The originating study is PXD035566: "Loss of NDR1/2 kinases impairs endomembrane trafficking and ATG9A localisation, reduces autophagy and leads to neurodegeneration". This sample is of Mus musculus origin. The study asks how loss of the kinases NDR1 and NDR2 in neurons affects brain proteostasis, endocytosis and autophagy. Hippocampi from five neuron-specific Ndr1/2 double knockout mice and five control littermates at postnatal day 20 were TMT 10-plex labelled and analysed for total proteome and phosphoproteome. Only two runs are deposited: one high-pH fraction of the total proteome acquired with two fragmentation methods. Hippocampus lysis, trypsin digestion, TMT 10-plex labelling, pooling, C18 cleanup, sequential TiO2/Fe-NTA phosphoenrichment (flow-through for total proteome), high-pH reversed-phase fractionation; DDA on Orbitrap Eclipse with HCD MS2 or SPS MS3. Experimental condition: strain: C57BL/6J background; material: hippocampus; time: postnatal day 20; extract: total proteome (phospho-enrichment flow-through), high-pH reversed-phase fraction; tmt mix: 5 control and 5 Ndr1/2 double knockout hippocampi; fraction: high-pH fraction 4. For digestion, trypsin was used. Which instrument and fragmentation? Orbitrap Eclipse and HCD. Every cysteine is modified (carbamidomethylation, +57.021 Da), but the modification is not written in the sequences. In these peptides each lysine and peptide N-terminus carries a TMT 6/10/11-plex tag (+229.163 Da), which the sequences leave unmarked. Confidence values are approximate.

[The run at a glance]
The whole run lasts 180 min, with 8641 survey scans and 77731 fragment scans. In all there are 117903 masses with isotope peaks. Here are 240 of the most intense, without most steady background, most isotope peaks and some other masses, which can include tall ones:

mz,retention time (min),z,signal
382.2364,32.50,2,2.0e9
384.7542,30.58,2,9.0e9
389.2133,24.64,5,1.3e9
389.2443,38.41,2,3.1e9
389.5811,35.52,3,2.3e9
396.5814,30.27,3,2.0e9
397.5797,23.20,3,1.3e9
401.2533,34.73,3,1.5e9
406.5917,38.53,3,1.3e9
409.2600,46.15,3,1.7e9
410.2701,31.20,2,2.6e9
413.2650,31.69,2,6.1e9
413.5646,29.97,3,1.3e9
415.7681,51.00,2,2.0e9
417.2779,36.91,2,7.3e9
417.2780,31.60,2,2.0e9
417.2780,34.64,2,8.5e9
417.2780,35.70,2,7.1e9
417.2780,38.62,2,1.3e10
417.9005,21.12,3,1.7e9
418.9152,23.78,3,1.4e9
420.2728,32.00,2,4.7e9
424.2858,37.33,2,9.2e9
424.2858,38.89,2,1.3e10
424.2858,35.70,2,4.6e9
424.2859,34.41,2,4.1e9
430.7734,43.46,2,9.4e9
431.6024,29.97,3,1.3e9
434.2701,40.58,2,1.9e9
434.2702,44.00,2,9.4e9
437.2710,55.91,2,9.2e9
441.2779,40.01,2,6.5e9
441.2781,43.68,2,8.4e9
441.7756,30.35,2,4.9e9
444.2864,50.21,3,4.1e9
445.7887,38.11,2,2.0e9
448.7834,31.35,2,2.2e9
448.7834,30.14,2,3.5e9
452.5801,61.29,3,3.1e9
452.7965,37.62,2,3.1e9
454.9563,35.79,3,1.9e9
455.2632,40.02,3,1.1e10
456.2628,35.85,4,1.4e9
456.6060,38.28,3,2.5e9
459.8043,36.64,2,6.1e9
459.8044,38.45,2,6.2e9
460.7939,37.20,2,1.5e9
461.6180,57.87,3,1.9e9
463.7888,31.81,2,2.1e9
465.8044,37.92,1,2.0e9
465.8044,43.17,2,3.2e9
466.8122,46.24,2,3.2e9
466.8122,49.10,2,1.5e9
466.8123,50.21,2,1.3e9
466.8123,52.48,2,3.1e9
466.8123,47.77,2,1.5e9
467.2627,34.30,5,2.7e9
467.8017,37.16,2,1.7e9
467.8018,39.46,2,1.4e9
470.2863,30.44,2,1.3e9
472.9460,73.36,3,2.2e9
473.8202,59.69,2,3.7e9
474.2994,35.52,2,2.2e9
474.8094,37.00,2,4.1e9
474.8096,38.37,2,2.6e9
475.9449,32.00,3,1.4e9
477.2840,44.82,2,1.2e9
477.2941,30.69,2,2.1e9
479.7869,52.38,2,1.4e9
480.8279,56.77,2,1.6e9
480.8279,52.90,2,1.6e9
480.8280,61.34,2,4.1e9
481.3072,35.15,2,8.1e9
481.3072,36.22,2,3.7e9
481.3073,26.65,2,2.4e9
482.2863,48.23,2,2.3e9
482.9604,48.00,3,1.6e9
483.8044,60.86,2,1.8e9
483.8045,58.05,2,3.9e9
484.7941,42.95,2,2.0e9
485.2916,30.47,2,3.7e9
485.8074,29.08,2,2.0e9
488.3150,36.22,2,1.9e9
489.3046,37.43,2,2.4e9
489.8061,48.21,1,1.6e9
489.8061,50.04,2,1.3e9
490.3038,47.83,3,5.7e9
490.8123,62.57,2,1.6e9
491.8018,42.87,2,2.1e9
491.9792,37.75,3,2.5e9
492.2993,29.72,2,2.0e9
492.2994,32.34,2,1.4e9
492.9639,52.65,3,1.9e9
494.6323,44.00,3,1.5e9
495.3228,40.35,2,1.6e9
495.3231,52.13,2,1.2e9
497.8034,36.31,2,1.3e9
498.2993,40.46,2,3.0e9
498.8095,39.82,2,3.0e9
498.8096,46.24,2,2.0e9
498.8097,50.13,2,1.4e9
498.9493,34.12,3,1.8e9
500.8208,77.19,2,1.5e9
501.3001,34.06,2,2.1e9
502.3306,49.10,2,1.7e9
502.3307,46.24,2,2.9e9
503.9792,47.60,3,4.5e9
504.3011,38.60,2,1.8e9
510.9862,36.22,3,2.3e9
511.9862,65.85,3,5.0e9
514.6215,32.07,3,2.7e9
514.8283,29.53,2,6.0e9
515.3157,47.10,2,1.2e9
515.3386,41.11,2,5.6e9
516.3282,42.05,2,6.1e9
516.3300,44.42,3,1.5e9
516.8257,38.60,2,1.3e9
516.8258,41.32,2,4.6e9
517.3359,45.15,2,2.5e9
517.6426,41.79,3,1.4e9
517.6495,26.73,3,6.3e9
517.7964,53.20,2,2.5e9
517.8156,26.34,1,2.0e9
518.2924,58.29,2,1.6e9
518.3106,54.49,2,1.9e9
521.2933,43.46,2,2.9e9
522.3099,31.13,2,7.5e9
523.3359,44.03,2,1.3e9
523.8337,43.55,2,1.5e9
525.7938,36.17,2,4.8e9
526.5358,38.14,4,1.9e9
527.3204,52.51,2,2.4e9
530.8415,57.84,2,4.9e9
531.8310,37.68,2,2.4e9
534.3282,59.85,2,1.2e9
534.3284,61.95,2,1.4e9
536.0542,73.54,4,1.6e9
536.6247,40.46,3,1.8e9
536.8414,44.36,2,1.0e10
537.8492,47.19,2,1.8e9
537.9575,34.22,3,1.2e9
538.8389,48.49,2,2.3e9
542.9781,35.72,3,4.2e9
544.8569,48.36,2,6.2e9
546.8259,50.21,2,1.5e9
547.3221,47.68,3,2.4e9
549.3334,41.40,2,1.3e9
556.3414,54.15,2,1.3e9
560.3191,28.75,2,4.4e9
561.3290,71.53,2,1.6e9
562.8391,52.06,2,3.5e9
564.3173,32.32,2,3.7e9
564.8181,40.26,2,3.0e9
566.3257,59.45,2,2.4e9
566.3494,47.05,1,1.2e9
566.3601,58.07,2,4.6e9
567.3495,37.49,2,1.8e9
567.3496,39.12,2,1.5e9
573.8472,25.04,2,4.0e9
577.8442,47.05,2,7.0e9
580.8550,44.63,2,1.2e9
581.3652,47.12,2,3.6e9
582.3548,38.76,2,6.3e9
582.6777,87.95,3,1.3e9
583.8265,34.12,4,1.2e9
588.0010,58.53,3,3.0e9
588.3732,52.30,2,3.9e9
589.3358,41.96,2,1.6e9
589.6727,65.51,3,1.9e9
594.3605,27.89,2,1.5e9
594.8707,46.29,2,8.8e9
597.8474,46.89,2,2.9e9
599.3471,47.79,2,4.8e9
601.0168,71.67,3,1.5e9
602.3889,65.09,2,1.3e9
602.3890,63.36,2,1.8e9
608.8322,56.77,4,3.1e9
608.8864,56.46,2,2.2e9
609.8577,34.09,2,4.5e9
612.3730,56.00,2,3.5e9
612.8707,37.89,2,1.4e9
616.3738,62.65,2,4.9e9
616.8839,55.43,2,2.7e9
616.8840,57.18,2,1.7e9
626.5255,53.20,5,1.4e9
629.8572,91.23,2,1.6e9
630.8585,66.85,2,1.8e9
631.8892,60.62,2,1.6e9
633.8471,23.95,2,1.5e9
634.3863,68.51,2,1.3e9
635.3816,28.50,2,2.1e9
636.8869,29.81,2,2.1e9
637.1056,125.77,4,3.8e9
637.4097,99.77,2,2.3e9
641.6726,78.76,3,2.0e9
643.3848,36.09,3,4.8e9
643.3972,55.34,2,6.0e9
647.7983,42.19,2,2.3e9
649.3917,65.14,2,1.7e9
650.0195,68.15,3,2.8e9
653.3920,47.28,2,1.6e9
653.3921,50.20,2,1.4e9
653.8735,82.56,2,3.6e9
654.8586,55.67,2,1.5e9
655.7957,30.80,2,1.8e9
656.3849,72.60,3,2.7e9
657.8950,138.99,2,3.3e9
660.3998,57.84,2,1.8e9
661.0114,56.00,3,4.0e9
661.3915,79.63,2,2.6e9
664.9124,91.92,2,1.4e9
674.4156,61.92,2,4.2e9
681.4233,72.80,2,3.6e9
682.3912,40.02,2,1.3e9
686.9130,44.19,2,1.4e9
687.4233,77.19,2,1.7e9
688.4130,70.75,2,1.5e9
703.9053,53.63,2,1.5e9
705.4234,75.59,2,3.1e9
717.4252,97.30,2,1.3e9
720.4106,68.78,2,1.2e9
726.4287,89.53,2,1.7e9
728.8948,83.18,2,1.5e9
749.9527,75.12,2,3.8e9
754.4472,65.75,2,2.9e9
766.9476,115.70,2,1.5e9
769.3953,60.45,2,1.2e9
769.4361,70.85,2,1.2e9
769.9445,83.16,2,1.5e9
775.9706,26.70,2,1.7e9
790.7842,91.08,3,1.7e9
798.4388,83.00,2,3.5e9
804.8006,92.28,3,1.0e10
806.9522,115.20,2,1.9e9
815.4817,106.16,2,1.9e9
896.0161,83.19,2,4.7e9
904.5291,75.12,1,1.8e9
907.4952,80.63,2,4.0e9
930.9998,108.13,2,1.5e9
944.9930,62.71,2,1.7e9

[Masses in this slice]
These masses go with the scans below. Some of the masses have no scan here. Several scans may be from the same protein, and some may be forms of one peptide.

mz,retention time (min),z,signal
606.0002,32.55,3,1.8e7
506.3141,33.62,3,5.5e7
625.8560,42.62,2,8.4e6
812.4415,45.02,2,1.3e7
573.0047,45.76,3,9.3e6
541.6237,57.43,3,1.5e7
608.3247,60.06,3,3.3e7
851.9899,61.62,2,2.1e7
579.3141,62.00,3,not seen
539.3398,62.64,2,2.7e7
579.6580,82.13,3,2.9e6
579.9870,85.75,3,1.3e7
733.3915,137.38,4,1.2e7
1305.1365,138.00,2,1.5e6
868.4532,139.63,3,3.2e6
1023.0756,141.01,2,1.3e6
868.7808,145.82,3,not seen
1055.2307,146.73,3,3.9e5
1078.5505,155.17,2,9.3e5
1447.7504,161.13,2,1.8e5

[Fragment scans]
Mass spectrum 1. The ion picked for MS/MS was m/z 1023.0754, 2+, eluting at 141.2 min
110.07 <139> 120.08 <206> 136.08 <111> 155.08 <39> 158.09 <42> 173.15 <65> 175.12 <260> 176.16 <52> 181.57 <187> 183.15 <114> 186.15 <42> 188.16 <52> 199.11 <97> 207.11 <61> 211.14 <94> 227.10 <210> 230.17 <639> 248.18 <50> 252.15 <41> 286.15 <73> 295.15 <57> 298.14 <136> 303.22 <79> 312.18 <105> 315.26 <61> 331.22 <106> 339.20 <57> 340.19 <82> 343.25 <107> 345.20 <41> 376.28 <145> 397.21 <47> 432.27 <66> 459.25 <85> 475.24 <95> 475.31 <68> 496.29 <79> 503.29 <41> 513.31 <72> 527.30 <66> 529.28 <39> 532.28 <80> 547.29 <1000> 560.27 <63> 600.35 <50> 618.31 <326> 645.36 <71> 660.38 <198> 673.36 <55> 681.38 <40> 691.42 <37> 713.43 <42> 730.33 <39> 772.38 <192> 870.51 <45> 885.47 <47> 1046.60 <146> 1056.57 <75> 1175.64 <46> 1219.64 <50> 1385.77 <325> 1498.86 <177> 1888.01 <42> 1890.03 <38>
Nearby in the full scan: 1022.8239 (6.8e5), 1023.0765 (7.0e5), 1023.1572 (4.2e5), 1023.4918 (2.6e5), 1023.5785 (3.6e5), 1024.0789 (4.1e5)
Fragment matches: 136.08 [immonium Y], 158.09 [y1-NH3], 175.12 [y1], 183.15 [int IP-CO], 211.14 [int IP], 230.17 [intact tag], 286.15 [y2-NH3], 303.22 [a1], 331.22 [b1], 339.20 [int PIQ], 340.19 [int PLE], 397.21 [int PLEG], 432.27 [b2], 496.29 [y4-NH3], 513.31 [y4], 529.28 [b3-H2O], 547.29 [b3], 560.27 [int PLEGY], 600.35 [y5], 660.38 [b4], 673.36 [int PLEGYL], 713.43 [y6], 870.51 [b6], 1046.60 [y9], 1056.57 [b8], 1175.64 [y10], 1219.64 [b9], 1385.77 [y12], 1498.86 [y13]
Assignment: TTDIPLEGYLLSPIQR
Probability: 99%
From: Phosphatidylinositol 3,4,5-trisphosphate-dependent Rac exchanger 1 protein (Prex1, Q69ZK0)

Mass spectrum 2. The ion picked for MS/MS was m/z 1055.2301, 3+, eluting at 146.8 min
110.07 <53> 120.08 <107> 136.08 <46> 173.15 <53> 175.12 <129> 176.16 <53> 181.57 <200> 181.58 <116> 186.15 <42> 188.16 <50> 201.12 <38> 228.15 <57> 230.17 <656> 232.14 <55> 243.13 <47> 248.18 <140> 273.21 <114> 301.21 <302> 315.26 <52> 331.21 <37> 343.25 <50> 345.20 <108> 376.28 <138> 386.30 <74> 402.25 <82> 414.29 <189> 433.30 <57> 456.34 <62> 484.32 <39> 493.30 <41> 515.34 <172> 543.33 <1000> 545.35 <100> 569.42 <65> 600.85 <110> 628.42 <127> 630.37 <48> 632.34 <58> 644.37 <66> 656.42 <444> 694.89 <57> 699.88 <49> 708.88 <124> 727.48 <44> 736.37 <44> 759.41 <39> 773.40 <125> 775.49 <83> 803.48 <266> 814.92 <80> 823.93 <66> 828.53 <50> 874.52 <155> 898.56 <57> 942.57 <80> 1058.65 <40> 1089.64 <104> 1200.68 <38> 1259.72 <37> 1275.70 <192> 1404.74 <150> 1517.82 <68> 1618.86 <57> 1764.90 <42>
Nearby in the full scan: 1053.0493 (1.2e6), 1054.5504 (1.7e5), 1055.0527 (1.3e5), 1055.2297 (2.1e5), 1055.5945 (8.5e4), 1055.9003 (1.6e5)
Fragment matches: 120.08 [immonium F], 175.12 [y1], 230.17 [intact tag], 232.14 [y2], 315.26 [a1], 331.21 [y3], 343.25 [b1], 402.25 [y4], 493.30 [b7^2], 600.85 [b9^2], 628.42 [y6], 644.37 [b10^2], 699.88 [b11-H2O^2], 708.88 [b11^2], 727.48 [y7], 773.40 [b12^2], 814.92 [b13-H2O^2], 823.93 [b13^2], 828.53 [y8], 898.56 [b6], 942.57 [y9], 1089.64 [y10], 1200.68 [b9], 1275.70 [y12], 1404.74 [y13], 1517.82 [y14], 1618.86 [y15]
Assignment: LRVTAQSTNSEETIEGEFNTVLLAVGR
Probability: 99%
From: Thioredoxin reductase 1, cytoplasmic (Txnrd1, Q9JMH6)

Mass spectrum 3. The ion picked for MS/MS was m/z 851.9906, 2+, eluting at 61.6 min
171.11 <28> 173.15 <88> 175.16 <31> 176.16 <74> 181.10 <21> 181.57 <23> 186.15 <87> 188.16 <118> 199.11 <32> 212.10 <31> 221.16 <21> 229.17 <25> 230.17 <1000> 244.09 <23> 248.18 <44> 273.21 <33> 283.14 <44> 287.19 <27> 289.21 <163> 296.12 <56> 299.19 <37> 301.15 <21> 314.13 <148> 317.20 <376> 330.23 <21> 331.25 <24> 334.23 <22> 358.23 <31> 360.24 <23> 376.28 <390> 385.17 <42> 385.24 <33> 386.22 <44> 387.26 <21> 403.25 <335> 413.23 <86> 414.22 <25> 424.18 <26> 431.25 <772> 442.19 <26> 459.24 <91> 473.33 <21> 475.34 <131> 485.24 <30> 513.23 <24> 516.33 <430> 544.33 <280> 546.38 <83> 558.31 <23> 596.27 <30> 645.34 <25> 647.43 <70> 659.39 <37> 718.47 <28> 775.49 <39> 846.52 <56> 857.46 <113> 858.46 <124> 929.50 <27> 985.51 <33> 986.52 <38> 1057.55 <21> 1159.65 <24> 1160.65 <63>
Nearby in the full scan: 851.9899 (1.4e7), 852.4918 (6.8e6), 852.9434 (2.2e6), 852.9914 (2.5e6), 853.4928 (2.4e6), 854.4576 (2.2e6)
Fragment matches: 171.11 [int AV], 181.10 [int PT-H2O], 199.11 [int PT], 230.17 [intact tag], 244.09 [int DAG], 289.21 [a1], 296.12 [int PTD-H2O], 301.15 [int AGAT], 314.13 [int PTD], 317.20 [b1], 376.28 [y1], 385.17 [int PTDA], 403.25 [a2], 413.23 [b2-H2O], 414.22 [b2-NH3], 431.25 [b2], 442.19 [int PTDAG], 475.34 [y2], 513.23 [int PTDAGA], 516.33 [a3], 544.33 [b3], 546.38 [y3], 647.43 [y4], 718.47 [y5], 775.49 [y6], 846.52 [y7], 857.46 [b6], 858.46 [b6 M+1], 985.51 [b8], 986.52 [b8 M+1], 1159.65 [y10]
Assignment: SNLPTDAGATAVK
Probability: 99%
From: Phosphatidylinositol 3,4,5-trisphosphate-dependent Rac exchanger 1 protein (Prex1, Q69ZK0)

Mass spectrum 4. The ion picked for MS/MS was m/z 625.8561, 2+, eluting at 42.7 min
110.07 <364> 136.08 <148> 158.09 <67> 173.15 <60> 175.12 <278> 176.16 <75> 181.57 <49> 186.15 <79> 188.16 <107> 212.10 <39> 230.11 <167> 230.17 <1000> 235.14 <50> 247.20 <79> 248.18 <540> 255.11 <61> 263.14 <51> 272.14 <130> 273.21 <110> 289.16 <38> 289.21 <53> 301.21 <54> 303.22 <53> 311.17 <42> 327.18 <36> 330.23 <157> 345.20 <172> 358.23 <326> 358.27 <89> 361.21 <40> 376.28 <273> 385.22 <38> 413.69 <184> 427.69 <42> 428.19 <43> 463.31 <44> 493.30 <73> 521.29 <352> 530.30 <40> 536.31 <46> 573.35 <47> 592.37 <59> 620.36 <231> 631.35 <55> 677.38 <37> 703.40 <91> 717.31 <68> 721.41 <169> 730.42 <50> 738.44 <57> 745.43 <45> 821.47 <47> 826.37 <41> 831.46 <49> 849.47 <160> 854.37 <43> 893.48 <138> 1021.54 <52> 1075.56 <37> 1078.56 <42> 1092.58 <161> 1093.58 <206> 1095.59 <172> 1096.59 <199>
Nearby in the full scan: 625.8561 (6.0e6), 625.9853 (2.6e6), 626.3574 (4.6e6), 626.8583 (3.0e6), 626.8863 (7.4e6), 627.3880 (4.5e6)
Fragment matches: 136.08 [immonium Y], 158.09 [y1-NH3], 175.12 [y1], 230.17 [intact tag], 272.14 [y2-NH3], 289.16 [y2], 330.23 [a1], 358.23 [b1], 385.22 [y3-NH3], 493.30 [a2], 521.29 [b2], 530.30 [y4], 592.37 [a3], 620.36 [b3], 631.35 [y5], 703.40 [b4-H2O], 721.41 [b4], 730.42 [y6], 821.47 [a5], 831.46 [b5-H2O], 849.47 [b5], 893.48 [y7]
Assignment: QYVTQINR
Probability: 99%
From: Phosphatidylinositol 3,4,5-trisphosphate-dependent Rac exchanger 1 protein (Prex1, Q69ZK0)

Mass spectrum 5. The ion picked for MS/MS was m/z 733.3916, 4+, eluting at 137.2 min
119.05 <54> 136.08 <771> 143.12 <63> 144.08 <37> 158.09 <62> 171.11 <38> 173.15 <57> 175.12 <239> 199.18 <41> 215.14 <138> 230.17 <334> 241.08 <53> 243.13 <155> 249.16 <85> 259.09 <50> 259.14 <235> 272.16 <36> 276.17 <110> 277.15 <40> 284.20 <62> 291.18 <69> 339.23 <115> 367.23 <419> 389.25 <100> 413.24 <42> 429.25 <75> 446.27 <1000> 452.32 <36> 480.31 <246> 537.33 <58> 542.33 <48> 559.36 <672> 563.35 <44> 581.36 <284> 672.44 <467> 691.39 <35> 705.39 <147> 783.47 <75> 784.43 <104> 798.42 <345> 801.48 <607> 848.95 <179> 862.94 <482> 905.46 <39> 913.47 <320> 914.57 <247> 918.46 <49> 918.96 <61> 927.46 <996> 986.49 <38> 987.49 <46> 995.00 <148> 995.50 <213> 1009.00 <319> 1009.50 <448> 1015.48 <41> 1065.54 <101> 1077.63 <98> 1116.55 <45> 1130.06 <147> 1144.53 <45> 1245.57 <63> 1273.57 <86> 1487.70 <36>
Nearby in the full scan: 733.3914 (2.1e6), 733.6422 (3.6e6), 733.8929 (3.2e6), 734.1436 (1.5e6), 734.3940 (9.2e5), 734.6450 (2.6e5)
Fragment matches: 136.08 [immonium Y], 143.12 [int LG-CO], 158.09 [y1-NH3], 171.11 [int LG], 175.12 [y1], 215.14 [int LT], 230.17 [intact tag], 241.08 [int EE-H2O], 243.13 [int LE], 249.16 [int YL-CO], 259.09 [int EE], 259.14 [y2-NH3], 272.16 [int GIT], 276.17 [y2], 277.15 [int YL], 284.20 [int ILG], 291.18 [b3^2], 339.23 [a1], 367.23 [b1], 389.25 [y3], 413.24 [int EILG], 429.25 [y4-NH3], 446.27 [y4], 452.32 [a2], 480.31 [b2], 542.33 [y5-NH3], 559.36 [y5], 563.35 [b3-H2O], 581.36 [b3], 672.44 [y6], 705.39 [b10^2], 783.47 [y7-H2O], 798.42 [b12^2], 801.48 [y7], 862.94 [b13^2], 914.57 [y8], 918.46 [b14-H2O^2], 918.96 [b14-NH3^2], 927.46 [b14^2], 1009.00 [b15^2], 1009.50 [b15^2 M+1], 1065.54 [b16^2], 1077.63 [y9], 1130.06 [b17^2]
Assignment: HLTPLGREFEGEEEYLEILGITR
Probability: 99%
From: Limbic system-associated membrane protein (Lsamp, Q8BLK3)

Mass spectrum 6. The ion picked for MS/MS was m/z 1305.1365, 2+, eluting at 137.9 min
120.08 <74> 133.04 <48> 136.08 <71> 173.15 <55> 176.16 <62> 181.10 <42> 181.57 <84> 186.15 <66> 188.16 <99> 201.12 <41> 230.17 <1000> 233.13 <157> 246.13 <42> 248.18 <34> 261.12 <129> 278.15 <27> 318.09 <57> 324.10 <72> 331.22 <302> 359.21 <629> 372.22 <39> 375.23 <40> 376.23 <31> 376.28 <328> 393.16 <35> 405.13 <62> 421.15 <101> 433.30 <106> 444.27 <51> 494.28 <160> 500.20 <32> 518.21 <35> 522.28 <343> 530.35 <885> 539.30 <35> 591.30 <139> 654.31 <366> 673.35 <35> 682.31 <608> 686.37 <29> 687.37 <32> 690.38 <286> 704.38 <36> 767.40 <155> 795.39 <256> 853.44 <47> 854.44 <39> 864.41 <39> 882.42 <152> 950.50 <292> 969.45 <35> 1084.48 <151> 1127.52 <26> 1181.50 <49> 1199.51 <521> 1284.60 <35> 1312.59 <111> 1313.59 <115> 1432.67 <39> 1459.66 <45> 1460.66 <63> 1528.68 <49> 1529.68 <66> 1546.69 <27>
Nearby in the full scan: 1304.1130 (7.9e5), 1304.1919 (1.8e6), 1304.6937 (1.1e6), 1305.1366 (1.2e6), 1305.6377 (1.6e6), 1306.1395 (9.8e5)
Fragment matches: 120.08 [immonium F], 133.04 [immonium C(cam)], 136.08 [immonium Y], 201.12 [int IS], 230.17 [intact tag], 233.13 [int PY-CO], 261.12 [int PY], 318.09 [int SDD], 324.10 [int YC], 331.22 [a1], 359.21 [b1], 376.28 [y1], 405.13 [int SSDD], 421.15 [int PYC], 433.30 [y2], 494.28 [a2], 518.21 [int PYCP], 522.28 [b2], 530.35 [y3], 654.31 [a3], 673.35 [y4-NH3], 682.31 [b3], 690.38 [y4], 767.40 [a4], 795.39 [b4], 853.44 [y5], 882.42 [b5], 950.50 [y6], 969.45 [b6], 1084.48 [b7], 1181.50 [b8-H2O], 1199.51 [b8], 1284.60 [a9], 1312.59 [b9], 1313.59 [b9 M+1], 1459.66 [b10], 1460.66 [b10 M+1], 1528.68 [b11-H2O], 1529.68 [b11-H2O M+1], 1546.69 [b11]
Assignment: EYCISSDDLFSLPYCPGK
Probability: 99%
From: Thioredoxin reductase 1, cytoplasmic (Txnrd1, Q9JMH6)

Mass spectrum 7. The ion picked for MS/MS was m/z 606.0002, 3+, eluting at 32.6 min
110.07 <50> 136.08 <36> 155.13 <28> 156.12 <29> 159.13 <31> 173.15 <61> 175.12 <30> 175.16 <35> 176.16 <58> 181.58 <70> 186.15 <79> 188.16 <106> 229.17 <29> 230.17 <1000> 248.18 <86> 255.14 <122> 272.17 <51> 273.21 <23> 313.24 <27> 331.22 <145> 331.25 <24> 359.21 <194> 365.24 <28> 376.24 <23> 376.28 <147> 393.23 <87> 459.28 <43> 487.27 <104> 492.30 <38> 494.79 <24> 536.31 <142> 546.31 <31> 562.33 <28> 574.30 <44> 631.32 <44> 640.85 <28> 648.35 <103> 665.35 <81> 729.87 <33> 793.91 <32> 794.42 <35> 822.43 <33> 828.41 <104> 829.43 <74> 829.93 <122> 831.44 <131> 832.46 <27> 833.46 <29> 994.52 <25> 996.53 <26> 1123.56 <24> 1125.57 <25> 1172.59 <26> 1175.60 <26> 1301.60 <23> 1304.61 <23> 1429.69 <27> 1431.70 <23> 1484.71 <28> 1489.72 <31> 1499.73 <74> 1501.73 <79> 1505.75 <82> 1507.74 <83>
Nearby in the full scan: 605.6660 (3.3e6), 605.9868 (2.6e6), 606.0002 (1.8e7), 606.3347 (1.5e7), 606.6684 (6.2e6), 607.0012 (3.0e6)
Fragment matches: 136.08 [immonium Y], 230.17 [intact tag], 331.22 [a1], 359.21 [b1], 376.28 [y1], 459.28 [a2], 487.27 [b2], 494.79 [b5^2], 536.31 [y2], 546.31 [a3], 574.30 [b3], 631.32 [b4], 640.85 [b7^2], 665.35 [y3], 828.41 [y4]
Assignment: EQSGKYECK
Probability: 99%
From: Limbic system-associated membrane protein (Lsamp, Q8BLK3)

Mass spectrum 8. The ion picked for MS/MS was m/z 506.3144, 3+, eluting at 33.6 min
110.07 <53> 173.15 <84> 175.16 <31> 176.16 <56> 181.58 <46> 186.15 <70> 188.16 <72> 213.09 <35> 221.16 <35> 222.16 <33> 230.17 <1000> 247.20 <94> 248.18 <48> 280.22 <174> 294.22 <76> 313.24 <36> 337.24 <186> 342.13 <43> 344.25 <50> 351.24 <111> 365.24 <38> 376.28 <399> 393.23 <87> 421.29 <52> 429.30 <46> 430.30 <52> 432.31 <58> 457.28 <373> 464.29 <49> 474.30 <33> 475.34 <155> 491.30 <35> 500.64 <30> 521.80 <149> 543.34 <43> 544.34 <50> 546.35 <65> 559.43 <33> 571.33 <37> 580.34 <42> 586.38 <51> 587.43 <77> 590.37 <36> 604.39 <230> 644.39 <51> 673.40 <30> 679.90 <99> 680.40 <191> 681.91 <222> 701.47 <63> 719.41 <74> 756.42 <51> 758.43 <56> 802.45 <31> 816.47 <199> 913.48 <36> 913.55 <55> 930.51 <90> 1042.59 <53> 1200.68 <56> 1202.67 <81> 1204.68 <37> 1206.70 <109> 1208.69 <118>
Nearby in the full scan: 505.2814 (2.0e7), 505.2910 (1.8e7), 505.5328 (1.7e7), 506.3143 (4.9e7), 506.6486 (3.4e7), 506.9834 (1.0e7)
Fragment matches: 230.17 [intact tag], 294.22 [b1^2], 342.13 [int PDE], 351.24 [b2^2], 376.28 [y1], 457.28 [b4^2], 475.34 [y2], 500.64 [parent-NH3^3], 521.80 [b5^2], 559.43 [a1], 571.33 [b6^2], 586.38 [y3-H2O], 587.43 [b1], 604.39 [y3], 701.47 [b2], 719.41 [y4], 816.47 [y5], 913.48 [y6-NH3], 913.55 [b4], 930.51 [y6], 1042.59 [b5]
Assignment: KNPDEVK
Probability: 99%
From: Parvalbumin alpha (Pvalb, P32848)

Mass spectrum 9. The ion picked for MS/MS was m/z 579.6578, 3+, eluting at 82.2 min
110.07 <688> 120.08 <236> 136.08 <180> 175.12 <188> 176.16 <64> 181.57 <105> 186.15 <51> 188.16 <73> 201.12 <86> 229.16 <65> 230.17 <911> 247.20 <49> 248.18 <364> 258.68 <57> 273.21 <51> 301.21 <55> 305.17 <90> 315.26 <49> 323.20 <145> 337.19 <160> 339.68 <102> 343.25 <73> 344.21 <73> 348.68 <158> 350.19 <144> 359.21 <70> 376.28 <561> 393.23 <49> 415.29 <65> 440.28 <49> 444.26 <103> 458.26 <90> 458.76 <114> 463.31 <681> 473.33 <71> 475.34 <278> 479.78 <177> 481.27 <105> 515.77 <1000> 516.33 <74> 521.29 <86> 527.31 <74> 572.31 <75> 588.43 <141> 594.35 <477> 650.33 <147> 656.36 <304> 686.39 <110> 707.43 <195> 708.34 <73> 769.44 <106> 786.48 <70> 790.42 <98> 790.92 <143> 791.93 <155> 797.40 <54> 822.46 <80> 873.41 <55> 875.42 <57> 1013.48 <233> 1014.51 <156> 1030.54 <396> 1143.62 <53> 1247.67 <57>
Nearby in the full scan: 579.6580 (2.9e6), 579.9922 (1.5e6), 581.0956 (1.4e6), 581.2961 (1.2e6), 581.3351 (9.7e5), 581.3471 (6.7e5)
Fragment matches: 229.16 [b2^2], 230.17 [intact tag], 273.21 [a1], 301.21 [b1], 337.19 [b4^2], 376.28 [y1], 440.28 [b2-NH3], 458.26 [b6^2], 463.31 [y2], 515.77 [b7^2], 527.31 [b3-NH3], 572.31 [b8^2], 594.35 [y3], 656.36 [b4-NH3], 707.43 [y4], 769.44 [b5-NH3], 822.46 [y5], 1030.54 [b7], 1143.62 [b8]
Assignment: ARSELEDIMSK
Probability: 99%
From: Phosphatidylinositol 3,4,5-trisphosphate-dependent Rac exchanger 1 protein (Prex1, Q69ZK0)

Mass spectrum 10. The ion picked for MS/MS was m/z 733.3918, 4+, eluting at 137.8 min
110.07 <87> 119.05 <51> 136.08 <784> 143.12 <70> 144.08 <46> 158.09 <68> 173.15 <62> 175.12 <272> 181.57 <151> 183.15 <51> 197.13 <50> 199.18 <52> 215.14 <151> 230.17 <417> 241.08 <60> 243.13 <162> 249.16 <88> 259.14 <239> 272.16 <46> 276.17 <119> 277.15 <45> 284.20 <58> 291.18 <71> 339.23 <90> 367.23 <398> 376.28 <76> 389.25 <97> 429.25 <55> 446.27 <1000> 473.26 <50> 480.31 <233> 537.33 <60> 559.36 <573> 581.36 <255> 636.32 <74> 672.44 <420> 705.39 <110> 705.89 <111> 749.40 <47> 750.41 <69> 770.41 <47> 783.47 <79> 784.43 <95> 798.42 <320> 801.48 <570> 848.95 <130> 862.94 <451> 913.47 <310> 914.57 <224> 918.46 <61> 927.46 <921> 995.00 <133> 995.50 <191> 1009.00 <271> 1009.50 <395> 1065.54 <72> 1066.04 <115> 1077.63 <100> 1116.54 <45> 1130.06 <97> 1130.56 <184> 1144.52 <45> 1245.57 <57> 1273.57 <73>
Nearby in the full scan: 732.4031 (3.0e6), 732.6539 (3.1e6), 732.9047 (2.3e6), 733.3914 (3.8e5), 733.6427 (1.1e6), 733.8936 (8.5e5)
The same precursor as scan 5. Recurring here: scan 5's y2, y3, y4, y5, y6, y7, y8 and y9.
Fragment matches: 110.07 [immonium H], 136.08 [immonium Y], 158.09 [y1-NH3], 175.12 [y1], 197.13 [int LT-H2O], 215.14 [int LT], 230.17 [intact tag], 243.13 [int LE], 249.16 [int YL-CO], 259.14 [y2-NH3], 272.16 [int GIT], 276.17 [y2], 277.15 [int YL], 284.20 [int ILG], 291.18 [b3^2], 339.23 [a1], 367.23 [b1], 389.25 [y3], 429.25 [y4-NH3], 446.27 [y4], 480.31 [b2], 559.36 [y5], 581.36 [b3], 672.44 [y6], 705.39 [b10^2], 705.89 [b10^2 M+1], 783.47 [y7-H2O], 798.42 [b12^2], 801.48 [y7], 862.94 [b13^2], 914.57 [y8], 918.46 [b14-H2O^2], 927.46 [b14^2], 1009.00 [b15^2], 1009.50 [b15^2 M+1], 1065.54 [b16^2], 1066.04 [b16^2 M+1], 1077.63 [y9], 1130.06 [b17^2], 1130.56 [b17^2 M+1]
Assignment: HLTPLGREFEGEEEYLEILGITR
Probability: 99%
From: Limbic system-associated membrane protein (Lsamp, Q8BLK3)

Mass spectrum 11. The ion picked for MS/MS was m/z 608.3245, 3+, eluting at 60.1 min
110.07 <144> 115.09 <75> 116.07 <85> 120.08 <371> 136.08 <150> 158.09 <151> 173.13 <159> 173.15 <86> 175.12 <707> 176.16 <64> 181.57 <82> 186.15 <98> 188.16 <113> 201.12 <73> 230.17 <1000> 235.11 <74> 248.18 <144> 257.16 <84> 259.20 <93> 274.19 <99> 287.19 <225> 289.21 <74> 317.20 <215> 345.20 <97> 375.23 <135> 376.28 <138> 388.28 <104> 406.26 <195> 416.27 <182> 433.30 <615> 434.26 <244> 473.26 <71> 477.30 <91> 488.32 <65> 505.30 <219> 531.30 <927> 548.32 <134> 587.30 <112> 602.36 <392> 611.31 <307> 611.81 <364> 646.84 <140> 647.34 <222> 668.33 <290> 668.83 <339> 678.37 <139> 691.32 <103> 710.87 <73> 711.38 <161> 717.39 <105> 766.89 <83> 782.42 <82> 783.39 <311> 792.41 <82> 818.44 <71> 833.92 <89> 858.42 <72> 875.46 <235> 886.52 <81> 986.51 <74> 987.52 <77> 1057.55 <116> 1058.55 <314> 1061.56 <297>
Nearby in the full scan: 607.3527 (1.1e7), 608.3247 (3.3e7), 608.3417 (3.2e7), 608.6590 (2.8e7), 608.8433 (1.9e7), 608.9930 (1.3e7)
Fragment matches: 120.08 [immonium F], 158.09 [y1-NH3], 173.13 [int TV-CO], 175.12 [y1], 201.12 [int TV], 230.17 [intact tag], 257.16 [y2-NH3], 274.19 [y2], 289.21 [a1], 317.20 [b1], 375.23 [y3], 388.28 [a2], 416.27 [b2], 488.32 [y4], 531.30 [b3], 602.36 [y5], 611.31 [b9^2], 611.81 [b9^2 M+1], 646.84 [y11^2], 647.34 [y11^2 M+1], 668.33 [b10^2], 668.83 [b10^2 M+1], 678.37 [b4], 717.39 [y6], 792.41 [b5], 818.44 [y7], 858.42 [y8-NH3], 875.46 [y8], 987.52 [b7-H2O]
Assignment: SVDFNRGTDNITVR
Probability: 99%
From: Limbic system-associated membrane protein (Lsamp, Q8BLK3)
Probably co-isolated: GFAYDGK, 2+, precursor 608.34. Ions: 376.28 [y1], 433.30 [y2], 434.26 [b2], 505.30 [b3], 548.32 [y3], 782.42 [y5], 783.39 [b5]

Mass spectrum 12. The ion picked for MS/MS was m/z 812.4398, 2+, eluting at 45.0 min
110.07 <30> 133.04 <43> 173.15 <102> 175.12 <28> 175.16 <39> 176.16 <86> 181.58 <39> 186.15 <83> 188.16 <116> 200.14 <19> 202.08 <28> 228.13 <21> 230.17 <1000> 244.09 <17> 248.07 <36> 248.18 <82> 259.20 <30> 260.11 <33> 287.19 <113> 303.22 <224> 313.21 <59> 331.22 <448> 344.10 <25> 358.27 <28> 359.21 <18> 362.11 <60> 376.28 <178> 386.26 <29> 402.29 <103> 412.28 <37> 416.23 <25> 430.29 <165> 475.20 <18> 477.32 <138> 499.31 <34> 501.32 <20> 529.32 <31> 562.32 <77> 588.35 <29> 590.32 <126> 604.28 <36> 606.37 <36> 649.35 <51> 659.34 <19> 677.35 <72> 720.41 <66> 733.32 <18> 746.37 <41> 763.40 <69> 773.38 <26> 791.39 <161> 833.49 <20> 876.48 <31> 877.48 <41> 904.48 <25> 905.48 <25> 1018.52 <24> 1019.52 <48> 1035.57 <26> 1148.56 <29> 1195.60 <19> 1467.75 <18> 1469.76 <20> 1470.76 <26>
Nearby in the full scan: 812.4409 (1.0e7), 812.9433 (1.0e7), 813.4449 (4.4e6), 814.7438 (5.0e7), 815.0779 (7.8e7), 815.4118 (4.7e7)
Fragment matches: 133.04 [immonium C(cam)], 200.14 [int NI-CO], 202.08 [int SN], 228.13 [int NI], 230.17 [intact tag], 244.09 [int NE], 248.07 [int CS], 260.11 [int VC], 303.22 [a1], 331.22 [b1], 344.10 [int CSN-H2O], 358.27 [y1-H2O], 362.11 [int CSN], 376.28 [y1], 402.29 [a2], 412.28 [b2-H2O], 430.29 [b2], 475.20 [int CSNI], 477.32 [y2], 562.32 [a3], 588.35 [y3-H2O], 590.32 [b3], 606.37 [y3], 649.35 [a4], 659.34 [b4-H2O], 677.35 [b4], 720.41 [y4], 763.40 [a5], 773.38 [b5-H2O], 791.39 [b5], 833.49 [y5], 876.48 [a6], 904.48 [b6], 905.48 [b6 M+1], 1018.52 [b7]
Assignment: TVCSNINETK
Probability: 99%
From: Phosphatidylinositol 3,4,5-trisphosphate-dependent Rac exchanger 1 protein (Prex1, Q69ZK0)

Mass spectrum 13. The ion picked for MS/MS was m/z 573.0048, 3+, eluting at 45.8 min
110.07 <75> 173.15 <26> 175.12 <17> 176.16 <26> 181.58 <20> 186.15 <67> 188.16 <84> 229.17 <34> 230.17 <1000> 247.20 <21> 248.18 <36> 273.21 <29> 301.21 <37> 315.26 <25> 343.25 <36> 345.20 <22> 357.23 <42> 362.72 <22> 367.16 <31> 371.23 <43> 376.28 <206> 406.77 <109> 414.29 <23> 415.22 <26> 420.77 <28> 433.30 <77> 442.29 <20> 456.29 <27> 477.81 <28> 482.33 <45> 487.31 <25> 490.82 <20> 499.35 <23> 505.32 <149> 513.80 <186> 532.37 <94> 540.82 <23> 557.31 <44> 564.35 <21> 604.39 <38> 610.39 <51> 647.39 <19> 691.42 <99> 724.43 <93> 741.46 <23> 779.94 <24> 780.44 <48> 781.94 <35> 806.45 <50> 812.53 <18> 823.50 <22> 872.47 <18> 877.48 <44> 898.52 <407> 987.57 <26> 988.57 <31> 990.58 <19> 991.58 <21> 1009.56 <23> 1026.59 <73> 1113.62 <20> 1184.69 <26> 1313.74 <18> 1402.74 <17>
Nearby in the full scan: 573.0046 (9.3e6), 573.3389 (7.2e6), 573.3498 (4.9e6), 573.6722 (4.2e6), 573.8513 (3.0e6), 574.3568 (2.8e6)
Fragment matches: 230.17 [intact tag], 315.26 [a1], 343.25 [b1], 362.72 [b4-NH3^2], 371.23 [b4^2], 376.28 [y1], 420.77 [b5^2], 456.29 [b6^2], 482.33 [b2-NH3], 487.31 [y2-H2O], 499.35 [b2], 505.32 [y2], 513.80 [b7^2], 557.31 [b8^2], 604.39 [y3], 610.39 [b3-NH3], 691.42 [y4], 724.43 [b4-NH3], 741.46 [b4], 806.45 [y5], 823.50 [b5-NH3], 877.48 [y6], 1009.56 [b7-NH3], 1026.59 [b7], 1113.62 [b8]
Assignment: IRQNVADSVEK
Probability: 99%
From: Phosphatidylinositol 3,4,5-trisphosphate-dependent Rac exchanger 1 protein (Prex1, Q69ZK0)

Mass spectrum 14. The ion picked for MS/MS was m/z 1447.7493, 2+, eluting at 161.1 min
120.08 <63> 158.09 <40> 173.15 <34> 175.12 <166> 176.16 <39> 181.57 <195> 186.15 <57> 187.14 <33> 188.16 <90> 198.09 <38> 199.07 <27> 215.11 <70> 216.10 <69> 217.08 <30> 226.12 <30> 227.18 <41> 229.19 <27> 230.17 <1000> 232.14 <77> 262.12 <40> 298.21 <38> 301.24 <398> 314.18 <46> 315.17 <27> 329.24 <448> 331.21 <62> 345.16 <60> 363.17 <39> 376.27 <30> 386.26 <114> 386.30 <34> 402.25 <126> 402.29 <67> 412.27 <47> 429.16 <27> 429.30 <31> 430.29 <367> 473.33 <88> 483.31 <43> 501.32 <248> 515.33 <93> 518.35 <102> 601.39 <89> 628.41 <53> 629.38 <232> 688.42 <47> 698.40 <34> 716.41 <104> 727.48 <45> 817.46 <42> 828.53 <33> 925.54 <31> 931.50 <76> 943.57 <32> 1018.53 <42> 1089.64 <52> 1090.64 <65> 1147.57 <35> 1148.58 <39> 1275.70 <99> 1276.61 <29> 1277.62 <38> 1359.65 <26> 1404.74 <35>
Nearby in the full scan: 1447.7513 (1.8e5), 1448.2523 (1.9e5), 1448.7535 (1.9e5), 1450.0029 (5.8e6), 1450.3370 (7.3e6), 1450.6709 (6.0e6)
Compared with scan 2, the neutral mass is about 269.18 Da lighter. The peaks in common include scan 2's y3, y4, y6, y7, y8, y10, y12 and y13. Moved by the same mass: that scan's b6 to 629.38 (b4 here), b9 to 931.50 (b7 here).
Fragment matches: 120.08 [immonium F], 158.09 [y1-NH3], 175.12 [y1], 198.09 [int QS-H2O], 199.07 [int SE-H2O], 215.11 [y2-NH3], 216.10 [int QS], 217.08 [int SE], 227.18 [int LL], 230.17 [intact tag], 232.14 [y2], 262.12 [int FN], 298.21 [int LLA], 301.24 [a1], 314.18 [y3-NH3], 315.17 [int NTV], 329.24 [b1], 331.21 [y3], 345.16 [int FNT-H2O], 363.17 [int FNT], 402.25 [y4], 402.29 [a2], 412.27 [b2-H2O], 430.29 [b2], 473.33 [a3], 483.31 [b3-H2O], 501.32 [b3], 515.33 [y5], 601.39 [a4], 628.41 [y6], 629.38 [b4], 688.42 [a5], 698.40 [b5-H2O], 716.41 [b5], 727.48 [y7], 817.46 [b6], 828.53 [y8], 925.54 [y9-NH3], 931.50 [b7], 1018.53 [b8], 1089.64 [y10], 1090.64 [y10 M+1], 1147.57 [b9], 1148.58 [b9 M+1], 1275.70 [y12], 1276.61 [b10], 1277.62 [b10 M+1], 1359.65 [b11-H2O], 1404.74 [y13]
Assignment: VTAQSTNSEETIEGEFNTVLLAVGR
Probability: 99%
From: Thioredoxin reductase 1, cytoplasmic (Txnrd1, Q9JMH6)

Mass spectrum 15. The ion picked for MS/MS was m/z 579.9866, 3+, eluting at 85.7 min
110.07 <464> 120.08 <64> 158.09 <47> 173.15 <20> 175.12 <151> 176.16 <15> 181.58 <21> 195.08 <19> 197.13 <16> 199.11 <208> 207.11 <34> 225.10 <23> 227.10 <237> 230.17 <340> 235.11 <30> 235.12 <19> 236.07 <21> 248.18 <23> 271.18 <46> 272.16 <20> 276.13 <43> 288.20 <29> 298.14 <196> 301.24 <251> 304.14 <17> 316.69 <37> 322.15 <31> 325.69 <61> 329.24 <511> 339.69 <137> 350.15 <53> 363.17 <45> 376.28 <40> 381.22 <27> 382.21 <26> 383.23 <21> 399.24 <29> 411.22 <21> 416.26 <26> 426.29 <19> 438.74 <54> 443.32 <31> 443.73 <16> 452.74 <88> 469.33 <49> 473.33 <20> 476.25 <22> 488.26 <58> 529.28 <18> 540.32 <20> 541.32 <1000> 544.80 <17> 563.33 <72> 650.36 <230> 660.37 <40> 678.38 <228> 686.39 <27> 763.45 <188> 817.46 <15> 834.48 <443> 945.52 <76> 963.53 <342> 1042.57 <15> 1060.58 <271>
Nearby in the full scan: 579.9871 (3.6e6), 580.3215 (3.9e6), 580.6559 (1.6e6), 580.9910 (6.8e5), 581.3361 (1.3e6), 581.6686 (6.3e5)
Fragment matches: 110.07 [immonium H], 120.08 [immonium F], 158.09 [y1-NH3], 175.12 [y1], 199.11 [int PE-CO], 207.11 [int SF-CO], 227.10 [int PE], 230.17 [intact tag], 235.11 [int SF], 235.12 [int HP], 271.18 [y2-NH3], 272.16 [int ALS], 276.13 [int FQ], 288.20 [y2], 298.14 [int PEA], 301.24 [a1], 329.24 [b1], 339.69 [b4^2], 350.15 [int PDH], 363.17 [int SFQ], 399.24 [y3-NH3], 411.22 [int PEAL], 416.26 [y3], 426.29 [b2], 443.73 [b6-H2O^2], 452.74 [b6^2], 476.25 [int LSFQ], 488.26 [b7^2], 541.32 [b3], 544.80 [b8^2], 563.33 [y4], 650.36 [y5], 660.37 [b4-H2O], 678.38 [b4], 763.45 [y6], 817.46 [y7-NH3], 834.48 [y7], 945.52 [y8-H2O], 963.53 [y8], 1042.57 [y9-H2O], 1060.58 [y9]
Assignment: VPDHPEALSFQIR
Probability: 99%
From: Phosphatidylinositol 3,4,5-trisphosphate-dependent Rac exchanger 1 protein (Prex1, Q69ZK0)

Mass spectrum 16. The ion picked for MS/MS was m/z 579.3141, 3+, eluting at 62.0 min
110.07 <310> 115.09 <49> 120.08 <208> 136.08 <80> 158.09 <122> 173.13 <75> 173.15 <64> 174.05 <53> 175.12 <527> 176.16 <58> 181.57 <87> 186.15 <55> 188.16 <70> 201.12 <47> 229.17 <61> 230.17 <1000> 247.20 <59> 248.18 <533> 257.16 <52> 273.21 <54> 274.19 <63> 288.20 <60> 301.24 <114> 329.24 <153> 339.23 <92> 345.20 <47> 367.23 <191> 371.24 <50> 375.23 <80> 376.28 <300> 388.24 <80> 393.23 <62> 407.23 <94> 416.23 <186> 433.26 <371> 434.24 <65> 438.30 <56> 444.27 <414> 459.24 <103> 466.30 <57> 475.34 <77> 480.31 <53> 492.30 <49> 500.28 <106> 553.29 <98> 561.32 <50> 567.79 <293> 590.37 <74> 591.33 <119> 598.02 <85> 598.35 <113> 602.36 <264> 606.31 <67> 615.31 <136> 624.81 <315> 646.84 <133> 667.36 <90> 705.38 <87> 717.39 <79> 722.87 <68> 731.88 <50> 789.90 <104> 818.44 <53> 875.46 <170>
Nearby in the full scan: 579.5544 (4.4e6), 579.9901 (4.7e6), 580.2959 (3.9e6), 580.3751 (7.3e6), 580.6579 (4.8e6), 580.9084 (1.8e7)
Compared with scan 11, this peptide measures about 87.03 Da lighter. Recurring here: scan 11's y1, y2, y3, y5, y6, y7, y8 and y11^2. Shifted by that mass, divided by the ion's charge: scan 11's b2 to 329.24 (b1 here), b3 to 444.27 (b2 here), b4 to 591.33 (b3 here), b5 to 705.38 (b4 here), b9^2 to 567.79 (b8^2 here).
Fragment matches: 120.08 [immonium F], 158.09 [y1-NH3], 175.12 [y1], 230.17 [intact tag], 257.16 [y2-NH3], 274.19 [y2], 301.24 [a1], 329.24 [b1], 375.23 [y3], 444.27 [b2], 567.79 [b8^2], 591.33 [b3], 602.36 [y5], 624.81 [b9^2], 646.84 [y11^2], 705.38 [b4], 717.39 [y6], 722.87 [b11-H2O^2], 731.88 [b11^2], 818.44 [y7], 875.46 [y8]
Assignment: VDFNRGTDNITVR
Probability: 99%
From: Limbic system-associated membrane protein (Lsamp, Q8BLK3)

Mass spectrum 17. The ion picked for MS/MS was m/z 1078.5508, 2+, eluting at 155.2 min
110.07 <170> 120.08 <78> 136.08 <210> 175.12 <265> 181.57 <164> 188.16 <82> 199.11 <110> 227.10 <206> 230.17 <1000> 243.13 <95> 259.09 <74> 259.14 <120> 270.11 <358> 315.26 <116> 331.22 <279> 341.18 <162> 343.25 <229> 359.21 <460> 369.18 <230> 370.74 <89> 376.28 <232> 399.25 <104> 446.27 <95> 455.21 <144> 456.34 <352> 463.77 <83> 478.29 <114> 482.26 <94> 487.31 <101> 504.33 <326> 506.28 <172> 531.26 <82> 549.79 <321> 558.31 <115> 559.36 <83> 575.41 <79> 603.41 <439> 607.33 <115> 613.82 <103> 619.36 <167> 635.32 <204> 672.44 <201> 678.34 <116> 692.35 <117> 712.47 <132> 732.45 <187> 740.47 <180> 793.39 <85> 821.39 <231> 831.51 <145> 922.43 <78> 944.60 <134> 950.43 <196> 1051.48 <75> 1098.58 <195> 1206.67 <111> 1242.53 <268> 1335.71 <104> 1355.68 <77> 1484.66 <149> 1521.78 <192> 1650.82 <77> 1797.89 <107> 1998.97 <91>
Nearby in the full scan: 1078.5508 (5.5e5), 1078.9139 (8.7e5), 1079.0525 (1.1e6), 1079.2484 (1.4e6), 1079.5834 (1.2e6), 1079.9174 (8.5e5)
Against scan 5, the neutral mass is about 774.45 Da lighter. The peaks in common include that scan's y1, y4, y5 and y6.
Fragment matches: 120.08 [immonium F], 136.08 [immonium Y], 175.12 [y1], 230.17 [intact tag], 259.14 [y2-NH3], 331.22 [a1], 359.21 [b1], 446.27 [y4], 478.29 [a2], 506.28 [b2], 559.36 [y5], 607.33 [a3], 635.32 [b3], 672.44 [y6], 692.35 [b4], 793.39 [a5], 821.39 [b5], 922.43 [a6], 950.43 [b6], 1206.67 [y10], 1242.53 [b8], 1335.71 [y11], 1484.66 [b10], 1521.78 [y13], 1650.82 [y14], 1797.89 [y15]
Assignment: EFEGEEEYLEILGITR
Probability: 99%
From: Limbic system-associated membrane protein (Lsamp, Q8BLK3)
Probably co-isolated: ILFHGEGDQEPELDPGDVIIVLDQK, 3+, precursor 1078.91. Ions: 376.28 [y1], 456.34 [b2], 504.33 [y2], 603.41 [b3], 619.36 [y3], 732.45 [y4], 740.47 [b4], 831.51 [y5], 944.60 [y6], 1098.58 [b8], 1355.68 [b10]

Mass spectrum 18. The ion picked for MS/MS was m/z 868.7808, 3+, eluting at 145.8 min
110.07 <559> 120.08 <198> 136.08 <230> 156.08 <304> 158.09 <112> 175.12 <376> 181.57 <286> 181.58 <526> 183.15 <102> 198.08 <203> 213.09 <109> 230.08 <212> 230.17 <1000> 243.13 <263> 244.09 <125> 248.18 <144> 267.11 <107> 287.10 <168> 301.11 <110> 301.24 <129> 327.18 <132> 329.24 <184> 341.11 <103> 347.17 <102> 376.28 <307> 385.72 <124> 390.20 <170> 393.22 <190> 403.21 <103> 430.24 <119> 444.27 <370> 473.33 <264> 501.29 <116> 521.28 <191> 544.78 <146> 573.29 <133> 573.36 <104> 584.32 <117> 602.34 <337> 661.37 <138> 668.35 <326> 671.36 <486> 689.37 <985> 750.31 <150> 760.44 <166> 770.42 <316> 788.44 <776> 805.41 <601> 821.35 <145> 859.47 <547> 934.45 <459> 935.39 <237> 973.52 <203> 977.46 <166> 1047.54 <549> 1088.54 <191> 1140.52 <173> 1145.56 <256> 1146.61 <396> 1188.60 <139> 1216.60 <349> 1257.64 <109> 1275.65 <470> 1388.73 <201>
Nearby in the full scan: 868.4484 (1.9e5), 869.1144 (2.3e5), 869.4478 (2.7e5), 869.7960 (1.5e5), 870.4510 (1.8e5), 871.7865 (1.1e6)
Fragment matches: 110.07 [immonium H], 120.08 [immonium F], 158.09 [y1-NH3], 175.12 [y1], 230.08 [int ND], 230.17 [intact tag], 243.13 [int LE], 244.09 [int DGA], 267.11 [int EH], 287.10 [int NDG], 301.11 [int AND], 301.24 [a1], 329.24 [b1], 347.17 [int FQA], 393.22 [y3], 403.21 [y6^2], 444.27 [b2], 501.29 [b3], 521.28 [y4], 584.32 [b4-H2O], 602.34 [b4], 661.37 [a5], 668.35 [y5], 671.36 [b5-H2O], 689.37 [b5], 760.44 [a6], 770.42 [b6-H2O], 788.44 [b6], 805.41 [y6], 859.47 [b7], 934.45 [y7], 973.52 [b8], 1047.54 [y8], 1088.54 [b9], 1145.56 [b10], 1146.61 [y9], 1188.60 [a11], 1216.60 [b11], 1257.64 [y10-H2O], 1275.65 [y10], 1388.73 [y11]
Assignment: VN(deam)GTSVANDGALEVLEHFQAFR
Probability: 99%
From: Phosphatidylinositol 3,4,5-trisphosphate-dependent Rac exchanger 1 protein (Prex1, Q69ZK0)

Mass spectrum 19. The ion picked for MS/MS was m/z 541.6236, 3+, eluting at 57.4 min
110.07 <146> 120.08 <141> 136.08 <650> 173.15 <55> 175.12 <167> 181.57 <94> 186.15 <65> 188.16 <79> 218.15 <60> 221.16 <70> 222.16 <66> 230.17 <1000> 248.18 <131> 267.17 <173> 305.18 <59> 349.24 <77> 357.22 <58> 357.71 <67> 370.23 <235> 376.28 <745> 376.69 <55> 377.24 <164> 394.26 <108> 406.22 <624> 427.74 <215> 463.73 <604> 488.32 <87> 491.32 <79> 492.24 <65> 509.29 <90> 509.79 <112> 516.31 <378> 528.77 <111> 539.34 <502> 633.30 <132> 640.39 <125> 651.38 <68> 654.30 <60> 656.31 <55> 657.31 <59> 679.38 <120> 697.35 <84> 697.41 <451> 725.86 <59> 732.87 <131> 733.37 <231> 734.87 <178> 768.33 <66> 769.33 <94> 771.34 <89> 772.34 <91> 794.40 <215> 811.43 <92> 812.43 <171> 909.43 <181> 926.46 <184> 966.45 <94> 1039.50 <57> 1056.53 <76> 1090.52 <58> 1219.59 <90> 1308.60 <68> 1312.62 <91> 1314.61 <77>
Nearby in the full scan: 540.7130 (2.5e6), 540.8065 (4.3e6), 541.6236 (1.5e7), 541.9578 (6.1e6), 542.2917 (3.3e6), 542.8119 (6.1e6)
Fragment matches: 120.08 [immonium F], 136.08 [immonium Y], 230.17 [intact tag], 267.17 [b2^2], 349.24 [a1], 376.28 [y1], 377.24 [b1], 406.22 [b4^2], 463.73 [b5^2], 492.24 [b6^2], 516.31 [b2-NH3], 539.34 [y2], 640.39 [y3], 679.38 [b3-NH3], 697.41 [y4], 794.40 [b4-NH3], 811.43 [b4], 812.43 [y5], 909.43 [b5-NH3], 926.46 [b5], 966.45 [b6-NH3], 1090.52 [y7]
Assignment: FRYDDGTYK
Probability: 99%
From: Phosphatidylinositol 3,4,5-trisphosphate-dependent Rac exchanger 1 protein (Prex1, Q69ZK0)

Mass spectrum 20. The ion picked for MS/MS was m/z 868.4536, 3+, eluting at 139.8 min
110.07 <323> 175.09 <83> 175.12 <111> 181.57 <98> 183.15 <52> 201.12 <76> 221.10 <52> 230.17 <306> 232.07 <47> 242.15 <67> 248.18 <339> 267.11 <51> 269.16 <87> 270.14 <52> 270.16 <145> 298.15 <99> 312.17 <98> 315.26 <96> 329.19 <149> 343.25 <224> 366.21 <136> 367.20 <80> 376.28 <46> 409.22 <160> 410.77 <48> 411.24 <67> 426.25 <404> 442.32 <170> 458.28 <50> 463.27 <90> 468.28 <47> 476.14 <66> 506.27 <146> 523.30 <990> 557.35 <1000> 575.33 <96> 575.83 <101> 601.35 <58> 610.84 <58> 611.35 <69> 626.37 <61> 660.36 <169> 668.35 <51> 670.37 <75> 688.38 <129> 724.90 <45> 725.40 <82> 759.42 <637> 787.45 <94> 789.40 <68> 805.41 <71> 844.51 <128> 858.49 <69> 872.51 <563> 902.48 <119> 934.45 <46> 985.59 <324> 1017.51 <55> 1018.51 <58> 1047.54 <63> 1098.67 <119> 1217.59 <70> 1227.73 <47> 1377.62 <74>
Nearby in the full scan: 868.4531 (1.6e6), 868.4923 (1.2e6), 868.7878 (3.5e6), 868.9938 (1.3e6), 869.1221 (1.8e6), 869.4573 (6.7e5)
Relative to scan 18, this peptide measures about 0.98 Da lighter. Shared peaks include scan 18's y1, y5, y6, y7 and y8. Moved by the same mass: scan 18's b4 to 601.35, b5 to 688.38, b6 to 787.45, b7 to 858.49.
Fragment matches: 110.07 [immonium H], 175.12 [y1], 230.17 [intact tag], 601.35 [b4], 668.35 [y5], 670.37 [b5-H2O], 688.38 [b5], 787.45 [b6], 805.41 [y6], 858.49 [b7], 934.45 [y7], 1047.54 [y8]
Assignment: VNGTSVANDGALEVLEHFQAFR
Probability: 90%
From: Phosphatidylinositol 3,4,5-trisphosphate-dependent Rac exchanger 1 protein (Prex1, Q69ZK0)

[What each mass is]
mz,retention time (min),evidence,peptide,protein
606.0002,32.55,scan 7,EQSGKYECK,Lsamp
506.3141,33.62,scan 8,KNPDEVK,Pvalb
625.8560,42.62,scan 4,QYVTQINR,Prex1
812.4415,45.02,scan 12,TVCSNINETK,Prex1
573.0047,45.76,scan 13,IRQNVADSVEK,Prex1
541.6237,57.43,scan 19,FRYDDGTYK,Prex1
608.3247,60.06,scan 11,SVDFNRGTDNITVR,Lsamp
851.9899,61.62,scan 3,SNLPTDAGATAVK,Prex1
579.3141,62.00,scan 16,VDFNRGTDNITVR,Lsamp
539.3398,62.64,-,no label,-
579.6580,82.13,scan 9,ARSELEDIMSK,Prex1
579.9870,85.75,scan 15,VPDHPEALSFQIR,Prex1
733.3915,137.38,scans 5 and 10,HLTPLGREFEGEEEYLEILGITR,Lsamp
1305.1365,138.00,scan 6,EYCISSDDLFSLPYCPGK,Txnrd1
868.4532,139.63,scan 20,VNGTSVANDGALEVLEHFQAFR,Prex1
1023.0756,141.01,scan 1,TTDIPLEGYLLSPIQR,Prex1
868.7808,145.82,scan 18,VN(deam)GTSVANDGALEVLEHFQAFR,Prex1
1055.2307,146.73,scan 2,LRVTAQSTNSEETIEGEFNTVLLAVGR,Txnrd1
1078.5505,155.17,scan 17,EFEGEEEYLEILGITR,Lsamp
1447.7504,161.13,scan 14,VTAQSTNSEETIEGEFNTVLLAVGR,Txnrd1

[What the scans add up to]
- Scans 1, 3, 4, 9, 12, 13, 15, 18, 19 and 20: 9 peptides of Phosphatidylinositol 3,4,5-trisphosphate-dependent Rac exchanger 1 protein (Prex1, Q69ZK0). These scans cover residues 74-84, 178-193, 227-236, 489-508, 707-719, 749-770, 1084-1091 and 1507-1519 of its 1650 residues.
- Scans 2, 6 and 14: 3 peptides of Thioredoxin reductase 1, cytoplasmic (Txnrd1, Q9JMH6). These scans cover residues 289-306 and 381-407 of its 613 residues.
- Scans 5, 7, 10, 11, 16 and 17: 5 peptides of Limbic system-associated membrane protein (Lsamp, Q8BLK3). These scans cover residues 31-44 and 167-198 of its 341 residues.